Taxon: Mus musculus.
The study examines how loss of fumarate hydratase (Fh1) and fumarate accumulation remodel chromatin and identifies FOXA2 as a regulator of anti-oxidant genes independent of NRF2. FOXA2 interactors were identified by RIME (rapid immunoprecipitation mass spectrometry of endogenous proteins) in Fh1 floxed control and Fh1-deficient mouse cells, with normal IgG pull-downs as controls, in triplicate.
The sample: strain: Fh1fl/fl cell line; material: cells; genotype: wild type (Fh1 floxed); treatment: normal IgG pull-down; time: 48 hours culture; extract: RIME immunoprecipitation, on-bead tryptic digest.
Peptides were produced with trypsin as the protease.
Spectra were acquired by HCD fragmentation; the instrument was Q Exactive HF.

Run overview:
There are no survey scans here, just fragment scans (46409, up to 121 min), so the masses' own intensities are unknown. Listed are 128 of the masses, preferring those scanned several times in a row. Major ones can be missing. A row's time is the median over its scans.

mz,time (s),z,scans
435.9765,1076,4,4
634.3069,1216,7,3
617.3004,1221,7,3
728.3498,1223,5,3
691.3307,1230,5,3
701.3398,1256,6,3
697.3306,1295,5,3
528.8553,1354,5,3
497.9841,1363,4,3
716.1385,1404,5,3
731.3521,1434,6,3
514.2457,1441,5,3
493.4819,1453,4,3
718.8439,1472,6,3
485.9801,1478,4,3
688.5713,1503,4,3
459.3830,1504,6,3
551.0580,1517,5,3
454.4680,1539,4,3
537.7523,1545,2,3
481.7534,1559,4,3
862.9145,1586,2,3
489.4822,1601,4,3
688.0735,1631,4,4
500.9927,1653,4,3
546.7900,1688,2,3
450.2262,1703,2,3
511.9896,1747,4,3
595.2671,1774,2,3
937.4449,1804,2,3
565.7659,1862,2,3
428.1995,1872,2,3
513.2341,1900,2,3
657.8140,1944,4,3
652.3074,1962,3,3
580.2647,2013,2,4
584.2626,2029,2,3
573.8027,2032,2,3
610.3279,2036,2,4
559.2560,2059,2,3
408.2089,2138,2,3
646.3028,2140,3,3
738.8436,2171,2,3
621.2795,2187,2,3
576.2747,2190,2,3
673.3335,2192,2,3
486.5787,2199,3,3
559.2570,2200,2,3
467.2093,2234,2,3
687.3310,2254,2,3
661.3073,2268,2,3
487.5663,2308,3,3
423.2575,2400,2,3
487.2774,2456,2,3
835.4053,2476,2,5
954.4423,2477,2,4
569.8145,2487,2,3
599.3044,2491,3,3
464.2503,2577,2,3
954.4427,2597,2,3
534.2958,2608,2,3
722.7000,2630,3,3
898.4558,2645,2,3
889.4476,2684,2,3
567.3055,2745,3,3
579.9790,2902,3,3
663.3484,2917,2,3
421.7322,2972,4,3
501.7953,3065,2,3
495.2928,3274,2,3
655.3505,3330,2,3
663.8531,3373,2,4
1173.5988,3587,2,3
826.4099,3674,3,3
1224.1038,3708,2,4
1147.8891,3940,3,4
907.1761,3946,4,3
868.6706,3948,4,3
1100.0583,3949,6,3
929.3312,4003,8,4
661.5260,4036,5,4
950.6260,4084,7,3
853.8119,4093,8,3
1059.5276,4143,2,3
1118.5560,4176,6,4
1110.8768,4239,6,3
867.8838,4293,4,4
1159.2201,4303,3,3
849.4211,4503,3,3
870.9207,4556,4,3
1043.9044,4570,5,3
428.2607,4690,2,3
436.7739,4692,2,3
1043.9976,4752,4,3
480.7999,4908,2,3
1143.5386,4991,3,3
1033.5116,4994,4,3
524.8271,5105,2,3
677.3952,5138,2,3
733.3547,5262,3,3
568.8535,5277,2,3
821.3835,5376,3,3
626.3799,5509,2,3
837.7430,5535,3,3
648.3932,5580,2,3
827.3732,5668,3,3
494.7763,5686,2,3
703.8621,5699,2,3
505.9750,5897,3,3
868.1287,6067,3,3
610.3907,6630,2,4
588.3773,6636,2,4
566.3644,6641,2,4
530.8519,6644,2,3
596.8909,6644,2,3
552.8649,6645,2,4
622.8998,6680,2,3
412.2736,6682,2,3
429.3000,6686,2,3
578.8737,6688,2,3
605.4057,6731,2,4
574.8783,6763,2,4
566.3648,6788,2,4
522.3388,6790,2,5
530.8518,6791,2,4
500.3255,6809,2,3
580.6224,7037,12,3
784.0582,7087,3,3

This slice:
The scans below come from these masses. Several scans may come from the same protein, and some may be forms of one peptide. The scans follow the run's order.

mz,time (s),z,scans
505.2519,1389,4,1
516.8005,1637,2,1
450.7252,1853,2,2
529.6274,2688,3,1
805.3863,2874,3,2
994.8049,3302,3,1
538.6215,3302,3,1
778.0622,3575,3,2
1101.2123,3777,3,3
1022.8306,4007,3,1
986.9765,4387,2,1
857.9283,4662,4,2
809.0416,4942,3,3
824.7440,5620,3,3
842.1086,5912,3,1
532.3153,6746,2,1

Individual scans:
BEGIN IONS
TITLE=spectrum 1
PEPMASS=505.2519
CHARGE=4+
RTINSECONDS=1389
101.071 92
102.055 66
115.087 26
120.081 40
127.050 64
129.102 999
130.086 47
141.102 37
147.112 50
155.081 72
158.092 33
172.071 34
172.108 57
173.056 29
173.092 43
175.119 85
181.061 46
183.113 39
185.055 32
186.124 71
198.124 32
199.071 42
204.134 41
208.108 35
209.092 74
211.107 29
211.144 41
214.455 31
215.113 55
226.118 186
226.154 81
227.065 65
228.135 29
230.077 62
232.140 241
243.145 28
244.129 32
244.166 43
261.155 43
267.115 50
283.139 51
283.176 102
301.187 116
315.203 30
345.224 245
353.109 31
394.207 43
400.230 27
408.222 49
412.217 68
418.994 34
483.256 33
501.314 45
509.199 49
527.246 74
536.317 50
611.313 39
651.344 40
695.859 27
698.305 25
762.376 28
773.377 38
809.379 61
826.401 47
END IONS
First choice: LNDSQAPKADAQQN[Deamidated]KFNK (0.90)
Protein: Immunoglobulin G-binding protein A (spa, P38507, Staphylococcus aureus), a common contaminant
Peaks accounted for: imm. Q at 101.071, imm. F at 120.081, y(1)-H2O at 129.102, y(1)-NH3 at 130.086, y(1) at 147.112, b(2)-NH3 at 211.107, b(2) at 228.135, y(2)-H2O at 243.145, y(2)-NH3 at 244.129, y(2) at 261.155, y(3) at 408.222, y(4) at 536.317, y(5) at 651.344, y(6)-NH3 at 762.376

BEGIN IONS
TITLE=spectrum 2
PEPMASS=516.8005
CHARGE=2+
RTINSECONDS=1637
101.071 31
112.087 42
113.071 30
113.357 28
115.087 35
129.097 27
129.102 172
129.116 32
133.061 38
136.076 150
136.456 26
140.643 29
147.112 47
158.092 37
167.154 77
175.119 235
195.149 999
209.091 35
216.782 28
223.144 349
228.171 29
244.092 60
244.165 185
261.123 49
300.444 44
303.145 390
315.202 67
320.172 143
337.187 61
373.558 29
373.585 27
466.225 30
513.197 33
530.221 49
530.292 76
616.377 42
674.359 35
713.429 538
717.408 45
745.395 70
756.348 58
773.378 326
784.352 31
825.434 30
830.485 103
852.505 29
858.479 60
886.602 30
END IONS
First choice: YRPGTVALR (0.85)
Protein: Histone H3.3 (H3-3a, P84244) (or a close relative)
Peaks accounted for: imm. R-NH3 at 112.087, imm. Y at 136.076, y(1)-NH3 at 158.092, y(1) at 175.119, b(2)-NH3 at 303.145, b(2) at 320.172, y(6) at 616.377, b(6) at 674.359, y(7) at 713.429, b(7) at 745.395, a(8) at 830.485, y(8)-NH3 at 852.505, b(8) at 858.479

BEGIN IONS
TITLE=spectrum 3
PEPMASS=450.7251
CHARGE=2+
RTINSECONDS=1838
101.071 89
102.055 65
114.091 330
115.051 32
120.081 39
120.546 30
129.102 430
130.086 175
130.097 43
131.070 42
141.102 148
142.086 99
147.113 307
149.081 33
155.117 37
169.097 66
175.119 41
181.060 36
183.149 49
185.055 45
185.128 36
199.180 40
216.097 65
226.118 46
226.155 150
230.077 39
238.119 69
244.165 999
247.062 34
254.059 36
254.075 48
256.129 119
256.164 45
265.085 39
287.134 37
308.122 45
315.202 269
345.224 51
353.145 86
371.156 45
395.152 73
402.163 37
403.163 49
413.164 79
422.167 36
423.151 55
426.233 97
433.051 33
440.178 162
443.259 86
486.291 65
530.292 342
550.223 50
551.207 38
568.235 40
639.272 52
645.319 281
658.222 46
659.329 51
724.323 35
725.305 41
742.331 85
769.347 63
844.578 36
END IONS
First choice: [Formyl]-LNDSQAPK (0.90)
Protein: Immunoglobulin G-binding protein A (spa, P38507, Staphylococcus aureus), a common contaminant
Peaks accounted for: imm. Q at 101.071, a(1) at 114.091, y(1)-H2O at 129.102, y(1)-NH3 at 130.086, internal AP-CO at 141.102, b(1) at 142.086, y(1) at 147.113, internal AP at 169.097, internal SQ at 216.097, y(2)-H2O at 226.155, internal ND at 230.077, b(2)-H2O at 238.119, y(2) at 244.165, b(2) at 256.129, internal SQA at 287.134, y(3) at 315.202, b(3)-H2O at 353.145, b(3) at 371.156, internal DSQA at 402.163, y(4)-NH3 at 426.233, b(4)-H2O at 440.178, y(4) at 443.259, y(5) at 530.292, b(5)-H2O at 568.235, b(6)-H2O at 639.272, y(6) at 645.319, y(7)-NH3 at 742.331

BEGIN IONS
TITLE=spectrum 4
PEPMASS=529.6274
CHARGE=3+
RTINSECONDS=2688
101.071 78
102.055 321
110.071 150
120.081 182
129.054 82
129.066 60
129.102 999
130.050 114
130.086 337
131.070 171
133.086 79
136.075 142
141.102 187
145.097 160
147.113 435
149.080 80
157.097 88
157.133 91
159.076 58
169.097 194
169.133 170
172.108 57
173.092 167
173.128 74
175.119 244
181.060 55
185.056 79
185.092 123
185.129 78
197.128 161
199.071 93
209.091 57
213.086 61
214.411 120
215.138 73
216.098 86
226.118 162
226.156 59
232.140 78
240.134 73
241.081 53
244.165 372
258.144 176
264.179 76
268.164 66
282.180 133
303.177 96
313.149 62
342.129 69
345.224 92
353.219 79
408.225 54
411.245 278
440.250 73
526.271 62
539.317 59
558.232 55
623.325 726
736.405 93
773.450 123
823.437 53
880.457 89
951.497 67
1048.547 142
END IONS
First choice: VPALASPAGSLPDHVR (0.99)
Protein: DNA (cytosine-5)-methyltransferase 1 (Dnmt1, P13864)
Peaks accounted for: imm. H at 110.071, a(2) at 169.133, y(1) at 175.119, b(2) at 197.128, internal AGS at 216.098, internal PAG at 226.118, internal GSL-H2O at 240.134, internal GSL at 258.144, b(3) at 268.164, internal PAL at 282.180, internal SPAG at 313.149, internal PALA at 353.219, y(3) at 411.245, internal PALAS at 440.250, y(4) at 526.271, b(6) at 539.317, y(5) at 623.325, y(6) at 736.405, y(7) at 823.437, y(8) at 880.457, y(9) at 951.497, y(10) at 1048.547

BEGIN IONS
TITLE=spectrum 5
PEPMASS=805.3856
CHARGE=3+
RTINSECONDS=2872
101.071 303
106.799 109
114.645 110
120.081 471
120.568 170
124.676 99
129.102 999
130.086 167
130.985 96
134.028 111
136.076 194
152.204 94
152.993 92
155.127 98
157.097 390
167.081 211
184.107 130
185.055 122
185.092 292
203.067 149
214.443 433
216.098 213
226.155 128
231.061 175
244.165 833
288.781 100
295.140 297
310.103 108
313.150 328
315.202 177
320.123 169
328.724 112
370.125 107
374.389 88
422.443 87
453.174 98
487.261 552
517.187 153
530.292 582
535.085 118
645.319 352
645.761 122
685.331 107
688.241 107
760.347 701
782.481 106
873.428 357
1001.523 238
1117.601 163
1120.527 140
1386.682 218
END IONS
First choice: DDPSQSANVLGEAQKLN[Deamidated]DSQAPK selected as M+1 (0.75) / DDPSQSAN[Deamidated]VLGEAQKLN[Deamidated]DSQAPK (0.10)
Protein: Immunoglobulin G-binding protein A (spa, P38507, Staphylococcus aureus), a common contaminant
Peaks accounted for (first sequence): imm. Q at 101.071, y(1)-H2O at 129.102, y(1)-NH3 at 130.086, a(2) at 203.067, y(2)-H2O at 226.155, b(2) at 231.061, y(2) at 244.165, internal PSQ-H2O at 295.140, b(3)-H2O at 310.103, internal PSQ at 313.150, y(3) at 315.202, y(5) at 530.292, y(6) at 645.319, y(13)-NH3 2+ at 685.331, y(7) at 760.347, y(8) at 873.428, y(9) at 1001.523, y(13) at 1386.682

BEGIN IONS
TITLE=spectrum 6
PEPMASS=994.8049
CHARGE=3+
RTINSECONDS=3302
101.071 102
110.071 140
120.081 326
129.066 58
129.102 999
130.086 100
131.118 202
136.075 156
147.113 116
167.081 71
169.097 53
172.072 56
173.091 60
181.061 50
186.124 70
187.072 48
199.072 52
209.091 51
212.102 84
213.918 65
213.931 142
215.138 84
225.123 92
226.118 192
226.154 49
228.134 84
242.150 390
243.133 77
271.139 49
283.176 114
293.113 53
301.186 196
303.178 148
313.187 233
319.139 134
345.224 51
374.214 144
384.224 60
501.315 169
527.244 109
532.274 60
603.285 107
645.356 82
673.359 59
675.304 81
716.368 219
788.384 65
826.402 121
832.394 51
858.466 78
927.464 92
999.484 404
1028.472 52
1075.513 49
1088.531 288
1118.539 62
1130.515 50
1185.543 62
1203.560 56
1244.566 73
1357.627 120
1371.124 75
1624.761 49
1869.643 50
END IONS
First choice: LQAALDNEAGGRPAMEPGN[Deamidated]GSLDLGGDAAGR selected as M+1 (0.85)
Protein: Heterogeneous nuclear ribonucleoprotein U (Hnrnpu, Q8VEK3)
Peaks accounted for: imm. Q at 101.071, b(2)-NH3 at 225.123, internal LGG at 228.134, b(2) at 242.150, internal QAA at 271.139, y(3) at 303.178, b(3) at 313.187, y(4) at 374.214, b(4) at 384.224, internal PGN[Deamidated]GSL at 527.244, y(7) at 603.285, y(8) at 716.368, y(22) 2+ at 1028.472, y(12) at 1088.531, y(25) 2+ at 1185.543, y(13) at 1203.560, y(15) at 1357.627, b(16) at 1624.761

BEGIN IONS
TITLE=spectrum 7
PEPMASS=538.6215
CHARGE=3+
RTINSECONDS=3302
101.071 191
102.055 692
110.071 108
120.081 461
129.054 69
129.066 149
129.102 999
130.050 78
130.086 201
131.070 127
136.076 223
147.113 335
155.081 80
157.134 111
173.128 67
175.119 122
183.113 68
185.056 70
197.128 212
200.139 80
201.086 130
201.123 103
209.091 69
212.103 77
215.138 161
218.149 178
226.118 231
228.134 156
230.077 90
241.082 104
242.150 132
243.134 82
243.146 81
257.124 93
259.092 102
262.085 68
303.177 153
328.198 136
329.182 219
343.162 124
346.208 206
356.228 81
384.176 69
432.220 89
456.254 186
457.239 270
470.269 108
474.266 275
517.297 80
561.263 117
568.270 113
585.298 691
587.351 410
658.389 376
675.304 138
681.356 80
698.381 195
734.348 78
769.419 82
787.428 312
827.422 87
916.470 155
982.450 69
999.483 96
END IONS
First choice: NKLNDLEEALQQAK (0.99)
Protein: Keratin, type II cytoskeletal 2 epidermal (KRT2, P35908, Homo sapiens) (or a close relative), a common contaminant
Peaks accounted for: imm. Q at 101.071, imm. E at 102.055, y(1)-H2O at 129.102, y(1)-NH3 at 130.086, y(1) at 147.113, y(2)-H2O at 200.139, internal EA at 201.086, y(2)-NH3 at 201.123, internal LE-CO at 215.138, y(2) at 218.149, b(2)-NH3 at 226.118, internal LN at 228.134, internal ND at 230.077, internal EE-H2O at 241.082, internal LQ at 242.150, internal LE at 243.134, b(2) at 243.146, internal QQ at 257.124, internal EE at 259.092, y(3)-H2O at 328.198, y(3)-NH3 at 329.182, internal LND at 343.162, y(3) at 346.208, b(3) at 356.228, y(4)-H2O at 456.254, y(4)-NH3 at 457.239, b(4) at 470.269, y(4) at 474.266, b(5)-NH3 at 568.270, b(5) at 585.298, y(5) at 587.351, y(6) at 658.389, b(6)-NH3 at 681.356, b(6) at 698.381, y(7)-H2O at 769.419, y(7) at 787.428, b(7) at 827.422, y(8) at 916.470

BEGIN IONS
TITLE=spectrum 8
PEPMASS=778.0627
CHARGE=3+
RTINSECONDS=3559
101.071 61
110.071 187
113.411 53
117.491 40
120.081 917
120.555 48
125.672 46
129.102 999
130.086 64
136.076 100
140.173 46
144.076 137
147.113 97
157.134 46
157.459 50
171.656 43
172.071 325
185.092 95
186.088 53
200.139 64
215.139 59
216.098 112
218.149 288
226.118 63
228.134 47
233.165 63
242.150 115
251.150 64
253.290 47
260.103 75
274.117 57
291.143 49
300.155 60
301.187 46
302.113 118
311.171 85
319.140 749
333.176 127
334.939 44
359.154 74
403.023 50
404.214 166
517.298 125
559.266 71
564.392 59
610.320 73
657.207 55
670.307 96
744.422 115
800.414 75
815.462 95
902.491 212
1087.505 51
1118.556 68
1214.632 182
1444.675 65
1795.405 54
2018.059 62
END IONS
First choice: NGFIQSLKDDPSQSANLLADAK (0.75)
Peaks accounted for: imm. Q at 101.071, imm. F at 120.081, y(1)-H2O at 129.102, y(1)-NH3 at 130.086, a(2) at 144.076, y(1) at 147.113, b(2) at 172.071, internal PS at 185.092, internal AN at 186.088, y(2)-H2O at 200.139, internal QS at 216.098, y(2) at 218.149, internal NL at 228.134, internal IQ at 242.150, a(3) at 291.143, internal LAD at 300.155, b(3)-NH3 at 302.113, b(3) at 319.140, y(3) at 333.176, internal KDD at 359.154, y(4) at 404.214, y(5) at 517.298, y(7) at 744.422, y(8) at 815.462, y(9) at 902.491, b(10) at 1118.556, y(12) at 1214.632, y(14) at 1444.675

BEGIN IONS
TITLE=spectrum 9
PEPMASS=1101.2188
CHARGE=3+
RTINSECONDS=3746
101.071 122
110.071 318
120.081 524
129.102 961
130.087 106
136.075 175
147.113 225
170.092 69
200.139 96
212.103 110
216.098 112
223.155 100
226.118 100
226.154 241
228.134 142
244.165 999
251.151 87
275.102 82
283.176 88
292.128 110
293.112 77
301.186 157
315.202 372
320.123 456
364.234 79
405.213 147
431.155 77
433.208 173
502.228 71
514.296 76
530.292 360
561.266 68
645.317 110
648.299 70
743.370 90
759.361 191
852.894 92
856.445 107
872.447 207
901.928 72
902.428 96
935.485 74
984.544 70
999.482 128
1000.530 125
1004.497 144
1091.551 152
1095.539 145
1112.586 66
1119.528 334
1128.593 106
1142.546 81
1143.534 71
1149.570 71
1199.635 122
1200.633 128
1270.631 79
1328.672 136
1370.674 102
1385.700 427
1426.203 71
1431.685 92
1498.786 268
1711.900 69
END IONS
First choice: N[Deamidated]GFIQSLKDDPSQSANVLGEAQKLNDSQAPK selected as M+1 (0.90)
Protein: Immunoglobulin G-binding protein A (spa, P38507, Staphylococcus aureus), a common contaminant
Peaks accounted for: imm. Q at 101.071, imm. F at 120.081, y(1)-H2O at 129.102, y(1)-NH3 at 130.087, y(1) at 147.113, internal LN-CO at 200.139, internal QS at 216.098, y(2)-H2O at 226.154, internal LN at 228.134, y(2) at 244.165, a(3) at 292.128, y(3) at 315.202, b(3) at 320.123, a(4) at 405.213, b(4) at 433.208, y(5) at 530.292, b(5) at 561.266, y(6) at 645.317, b(6) at 648.299, b(7)-H2O at 743.370, y(7) at 759.361, y(16) 2+ at 856.445, y(8) at 872.447, b(17) 2+ at 901.928, b(17) 2+ M+1 at 902.428, y(18) 2+ at 935.485, y(9) at 1000.530, b(9) at 1004.497, y(21) 2+ at 1091.551, b(10) at 1119.528, y(10) at 1128.593, b(22)-NH3 2+ at 1142.546, y(11) at 1199.635, y(11) M+1 at 1200.633, y(24) 2+ at 1270.631, y(12) at 1328.672, y(26) 2+ at 1370.674, y(13) at 1385.700, y(27)-NH3 2+ at 1426.203, b(13) at 1431.685, y(14) at 1498.786, y(16) at 1711.900

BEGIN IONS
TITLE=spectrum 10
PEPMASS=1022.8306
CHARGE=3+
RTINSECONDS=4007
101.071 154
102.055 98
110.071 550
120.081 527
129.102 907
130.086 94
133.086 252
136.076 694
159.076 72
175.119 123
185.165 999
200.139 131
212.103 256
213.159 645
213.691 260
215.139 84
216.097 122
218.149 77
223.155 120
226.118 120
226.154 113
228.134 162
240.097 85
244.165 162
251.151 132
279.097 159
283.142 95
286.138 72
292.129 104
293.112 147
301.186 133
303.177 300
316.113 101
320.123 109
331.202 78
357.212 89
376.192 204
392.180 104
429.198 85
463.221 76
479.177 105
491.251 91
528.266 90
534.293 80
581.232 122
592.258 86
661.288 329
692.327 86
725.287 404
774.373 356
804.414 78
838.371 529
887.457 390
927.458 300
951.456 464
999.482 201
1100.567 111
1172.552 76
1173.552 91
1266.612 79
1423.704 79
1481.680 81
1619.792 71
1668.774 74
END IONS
First choice: VLYDAEISQIHQSVTDTN[Deamidated]VILSM[Oxidation]DNSR selected as M+1 (0.80) / VLYDAEISQ[Deamidated]IHQSVTDTNVILSM[Oxidation]DNSR selected as M+1 (0.05)
Protein: Keratin, type II cytoskeletal 2 epidermal (KRT2, P35908, Homo sapiens) (or a close relative), a common contaminant
Peaks accounted for (first sequence): imm. Q at 101.071, imm. E at 102.055, imm. H at 110.071, imm. Y at 136.076, y(1) at 175.119, a(2) at 185.165, b(2) at 213.159, internal DAE at 316.113, y(3) at 376.192, internal LYD at 392.180, internal DAEI at 429.198, internal LYDA at 463.221, internal YDAE at 479.177, b(4) at 491.251, y(6)-CH4SO at 661.288, y(6) at 725.287, y(7)-CH4SO at 774.373, b(7) at 804.414, y(7) at 838.371, y(8)-CH4SO at 887.457, y(8) at 951.456, b(18)-H2O 2+ at 999.482, y(15) at 1668.774

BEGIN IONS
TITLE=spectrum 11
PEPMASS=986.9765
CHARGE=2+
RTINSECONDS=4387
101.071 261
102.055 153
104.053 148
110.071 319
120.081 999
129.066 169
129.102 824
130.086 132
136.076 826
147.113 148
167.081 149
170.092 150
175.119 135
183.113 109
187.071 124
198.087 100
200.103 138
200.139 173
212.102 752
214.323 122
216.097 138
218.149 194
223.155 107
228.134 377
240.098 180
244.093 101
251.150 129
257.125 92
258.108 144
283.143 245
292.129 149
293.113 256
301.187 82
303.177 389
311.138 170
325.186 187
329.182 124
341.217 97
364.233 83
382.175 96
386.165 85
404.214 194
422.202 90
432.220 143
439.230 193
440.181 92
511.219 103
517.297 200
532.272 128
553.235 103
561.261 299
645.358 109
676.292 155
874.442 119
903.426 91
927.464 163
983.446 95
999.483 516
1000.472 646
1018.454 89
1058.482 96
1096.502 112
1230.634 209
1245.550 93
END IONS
First choice: KLEDQ[Deamidated]LVQQEEAEQ[Deamidated]QR (0.45) / KLEDQLVQQEEAEQ[Deamidated]QR selected as M+1 (0.20) / KLEDQLVQ[Deamidated]QEEAEQ[Deamidated]QR (0.10)
Protein: Limbin (Evc2, Q8K1G2), if the peptide is right
Peaks accounted for (first sequence): imm. Q at 101.071, imm. E at 102.055, y(1) at 175.119, y(2) at 303.177, y(3) at 432.220, y(4) at 561.261

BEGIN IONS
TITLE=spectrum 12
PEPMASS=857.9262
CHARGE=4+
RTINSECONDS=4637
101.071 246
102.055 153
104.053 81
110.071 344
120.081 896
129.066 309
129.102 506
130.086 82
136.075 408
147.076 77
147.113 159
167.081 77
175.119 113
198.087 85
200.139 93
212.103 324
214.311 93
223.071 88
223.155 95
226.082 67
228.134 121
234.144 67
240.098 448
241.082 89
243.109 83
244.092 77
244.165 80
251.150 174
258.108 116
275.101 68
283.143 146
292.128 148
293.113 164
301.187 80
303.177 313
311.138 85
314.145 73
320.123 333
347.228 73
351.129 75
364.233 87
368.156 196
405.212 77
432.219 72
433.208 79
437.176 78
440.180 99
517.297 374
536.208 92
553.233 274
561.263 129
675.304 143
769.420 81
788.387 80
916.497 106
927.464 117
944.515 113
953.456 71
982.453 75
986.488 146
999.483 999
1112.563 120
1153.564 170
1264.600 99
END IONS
First choice: unknown

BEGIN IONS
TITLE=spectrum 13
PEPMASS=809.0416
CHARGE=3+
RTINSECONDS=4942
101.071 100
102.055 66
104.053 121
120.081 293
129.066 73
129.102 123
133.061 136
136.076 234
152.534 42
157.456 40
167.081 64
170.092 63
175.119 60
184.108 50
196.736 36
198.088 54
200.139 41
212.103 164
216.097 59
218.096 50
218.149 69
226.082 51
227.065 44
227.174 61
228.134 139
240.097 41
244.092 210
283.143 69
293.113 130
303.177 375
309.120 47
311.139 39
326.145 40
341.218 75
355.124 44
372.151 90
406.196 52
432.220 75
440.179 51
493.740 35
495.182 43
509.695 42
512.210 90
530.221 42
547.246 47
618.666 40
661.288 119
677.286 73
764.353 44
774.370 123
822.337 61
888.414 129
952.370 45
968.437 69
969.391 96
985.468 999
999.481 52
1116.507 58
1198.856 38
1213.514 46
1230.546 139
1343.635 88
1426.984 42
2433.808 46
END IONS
First choice: DQQSAFYEILNMPNLNDEQR (0.75)
Peaks accounted for: imm. Q at 101.071, imm. E at 102.055, imm. M at 104.053, imm. F at 120.081, imm. Y at 136.076, y(1) at 175.119, internal PN-CO at 184.108, internal LN-CO at 200.139, internal PN at 212.103, a(2) at 216.097, b(2)-H2O at 226.082, b(2)-NH3 at 227.065, internal IL at 227.174, internal LN at 228.134, b(2) at 244.092, internal FY-CO at 283.143, internal YE at 293.113, y(2) at 303.177, internal FY at 311.139, internal ILN at 341.218, b(3)-NH3 at 355.124, b(3) at 372.151, internal YEI at 406.196, y(3) at 432.220, internal FYE at 440.179, b(5)-H2O at 512.210, b(5) at 530.221, y(4) at 547.246, y(5) at 661.288, b(6) at 677.286, y(6) at 774.370, b(7)-H2O at 822.337, y(7) at 888.414, b(8)-NH3 at 952.370, y(8)-NH3 at 968.437, b(8) at 969.391, y(8) at 985.468, y(9) at 1116.507, y(10)-NH3 at 1213.514, y(10) at 1230.546, y(11) at 1343.635

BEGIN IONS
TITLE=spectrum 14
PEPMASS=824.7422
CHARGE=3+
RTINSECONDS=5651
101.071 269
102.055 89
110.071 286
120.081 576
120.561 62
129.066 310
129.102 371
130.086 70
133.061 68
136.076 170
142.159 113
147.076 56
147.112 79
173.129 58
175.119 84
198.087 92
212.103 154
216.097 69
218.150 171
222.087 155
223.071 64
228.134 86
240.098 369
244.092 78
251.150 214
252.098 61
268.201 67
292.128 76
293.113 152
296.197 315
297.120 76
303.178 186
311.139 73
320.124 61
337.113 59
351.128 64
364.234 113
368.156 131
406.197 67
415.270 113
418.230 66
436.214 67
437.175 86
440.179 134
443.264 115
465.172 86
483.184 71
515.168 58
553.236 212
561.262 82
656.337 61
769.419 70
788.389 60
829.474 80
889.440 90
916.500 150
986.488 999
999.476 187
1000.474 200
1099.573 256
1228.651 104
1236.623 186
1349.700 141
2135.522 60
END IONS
First choice: EQQNAFYEILHLPNLTEEQR (0.80) / EQQNAFYEILHLPTLNEEQR (0.10)
Protein: Immunoglobulin G-binding protein A (spa, P38507, Staphylococcus aureus), a common contaminant, if the peptide is right
Peaks accounted for (first sequence): imm. Q at 101.071, a(1) at 102.055, imm. H at 110.071, imm. F at 120.081, imm. Y at 136.076, y(1) at 175.119, internal PN at 212.103, internal NL at 228.134, b(2)-H2O at 240.098, internal LH at 251.150, internal YE at 293.113, y(2) at 303.178, internal FY at 311.139, internal ILH at 364.234, b(3)-H2O at 368.156, internal YEI at 406.197, y(7)-H2O 2+ at 436.214, internal FYE at 440.179, b(4)-NH3 at 483.184, b(5)-H2O at 553.236, y(4) at 561.262, y(7) at 889.440, y(8) at 986.488, y(9) at 1099.573, y(10) at 1236.623

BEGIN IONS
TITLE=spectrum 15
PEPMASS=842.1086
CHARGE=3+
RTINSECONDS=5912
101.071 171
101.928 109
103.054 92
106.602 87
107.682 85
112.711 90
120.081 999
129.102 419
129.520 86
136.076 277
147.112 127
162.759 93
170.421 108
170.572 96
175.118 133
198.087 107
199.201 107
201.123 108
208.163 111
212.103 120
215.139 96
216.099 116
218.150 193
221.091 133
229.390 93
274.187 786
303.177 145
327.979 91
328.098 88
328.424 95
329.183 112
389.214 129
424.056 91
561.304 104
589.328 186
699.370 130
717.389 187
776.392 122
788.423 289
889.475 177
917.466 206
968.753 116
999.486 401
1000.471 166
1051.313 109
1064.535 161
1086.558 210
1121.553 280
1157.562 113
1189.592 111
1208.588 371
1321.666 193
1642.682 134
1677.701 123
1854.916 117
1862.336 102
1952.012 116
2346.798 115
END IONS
First choice: YGVQLSQIQSVISGFEAQLSDVR (0.99)
Protein: Keratin, type I cytoskeletal 19 (Krt19, P19001) (or a close relative)
Peaks accounted for: imm. Q at 101.071, imm. F at 120.081, imm. Y at 136.076, y(1) at 175.118, internal SQ-H2O at 198.087, internal LS at 201.123, internal SQ at 216.099, b(2) at 221.091, y(2) at 274.187, internal QLS at 329.183, y(3) at 389.214, b(5) at 561.304, y(5) at 589.328, y(6)-H2O at 699.370, y(6) at 717.389, b(7) at 776.392, y(7) at 788.423, b(8) at 889.475, y(8) at 917.466, y(9) at 1064.535, b(10)-H2O at 1086.558, y(10) at 1121.553, y(11) at 1208.588, y(12) at 1321.666

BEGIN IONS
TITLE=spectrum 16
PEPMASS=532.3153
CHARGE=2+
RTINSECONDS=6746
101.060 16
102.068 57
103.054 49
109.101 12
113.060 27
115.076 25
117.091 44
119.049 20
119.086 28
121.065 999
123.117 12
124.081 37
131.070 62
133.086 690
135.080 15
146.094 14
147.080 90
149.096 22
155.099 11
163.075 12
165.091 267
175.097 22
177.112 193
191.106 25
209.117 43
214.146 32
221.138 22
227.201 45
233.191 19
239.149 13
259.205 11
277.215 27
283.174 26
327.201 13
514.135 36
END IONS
First choice: no peptide assigned

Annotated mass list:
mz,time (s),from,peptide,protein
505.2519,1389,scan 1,LNDSQAPKADAQQN[Deamidated]KFNK,"spa of Staphylococcus aureus, a contaminant"
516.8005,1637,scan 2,YRPGTVALR,H3-3a (or a close relative)
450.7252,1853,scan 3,[Formyl]-LNDSQAPK,"spa of Staphylococcus aureus, a contaminant"
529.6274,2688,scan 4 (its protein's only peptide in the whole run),VPALASPAGSLPDHVR,Dnmt1 (rests on one peptide)
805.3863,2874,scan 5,DDPSQSANVLGEAQKLN[Deamidated]DSQAPK selected as M+1 (modification uncertain),"spa of Staphylococcus aureus, a contaminant"
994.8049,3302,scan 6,LQAALDNEAGGRPAMEPGN[Deamidated]GSLDLGGDAAGR selected as M+1,Hnrnpu
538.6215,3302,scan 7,NKLNDLEEALQQAK,"KRT2 of Homo sapiens (or a close relative), a contaminant"
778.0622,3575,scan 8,NGFIQSLKDDPSQSANLLADAK (uncertain),-
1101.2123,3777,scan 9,N[Deamidated]GFIQSLKDDPSQSANVLGEAQKLNDSQAPK selected as M+1,"spa of Staphylococcus aureus, a contaminant"
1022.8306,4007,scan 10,VLYDAEISQIHQSVTDTN[Deamidated]VILSM[Oxidation]DNSR selected as M+1 (uncertain),"KRT2 of Homo sapiens (or a close relative), a contaminant"
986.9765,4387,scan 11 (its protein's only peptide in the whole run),KLEDQ[Deamidated]LVQQEEAEQ[Deamidated]QR (only a guess),"Evc2, if the peptide is right (rests on one peptide)"
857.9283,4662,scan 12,unlabelled,-
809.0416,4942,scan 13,DQQSAFYEILNMPNLNDEQR (uncertain),-
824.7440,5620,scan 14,EQQNAFYEILHLPNLTEEQR (uncertain),"spa of Staphylococcus aureus, a contaminant, if the peptide is right"
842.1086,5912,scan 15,YGVQLSQIQSVISGFEAQLSDVR,Krt19 (or a close relative)
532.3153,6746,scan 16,unlabelled,-

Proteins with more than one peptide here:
- Scans 1, 3, 5 and 9: 4 peptides of Immunoglobulin G-binding protein A (spa, P38507, Staphylococcus aureus), a common contaminant. These scans cover residues 62-102 of its 508 residues. Scan 14 may belong here too.
- Scans 7 and 10: 2 peptides of Keratin, type II cytoskeletal 2 epidermal (KRT2, P35908, Homo sapiens), a common contaminant. These scans cover residues 315-341 and 440-453 of its 639 residues.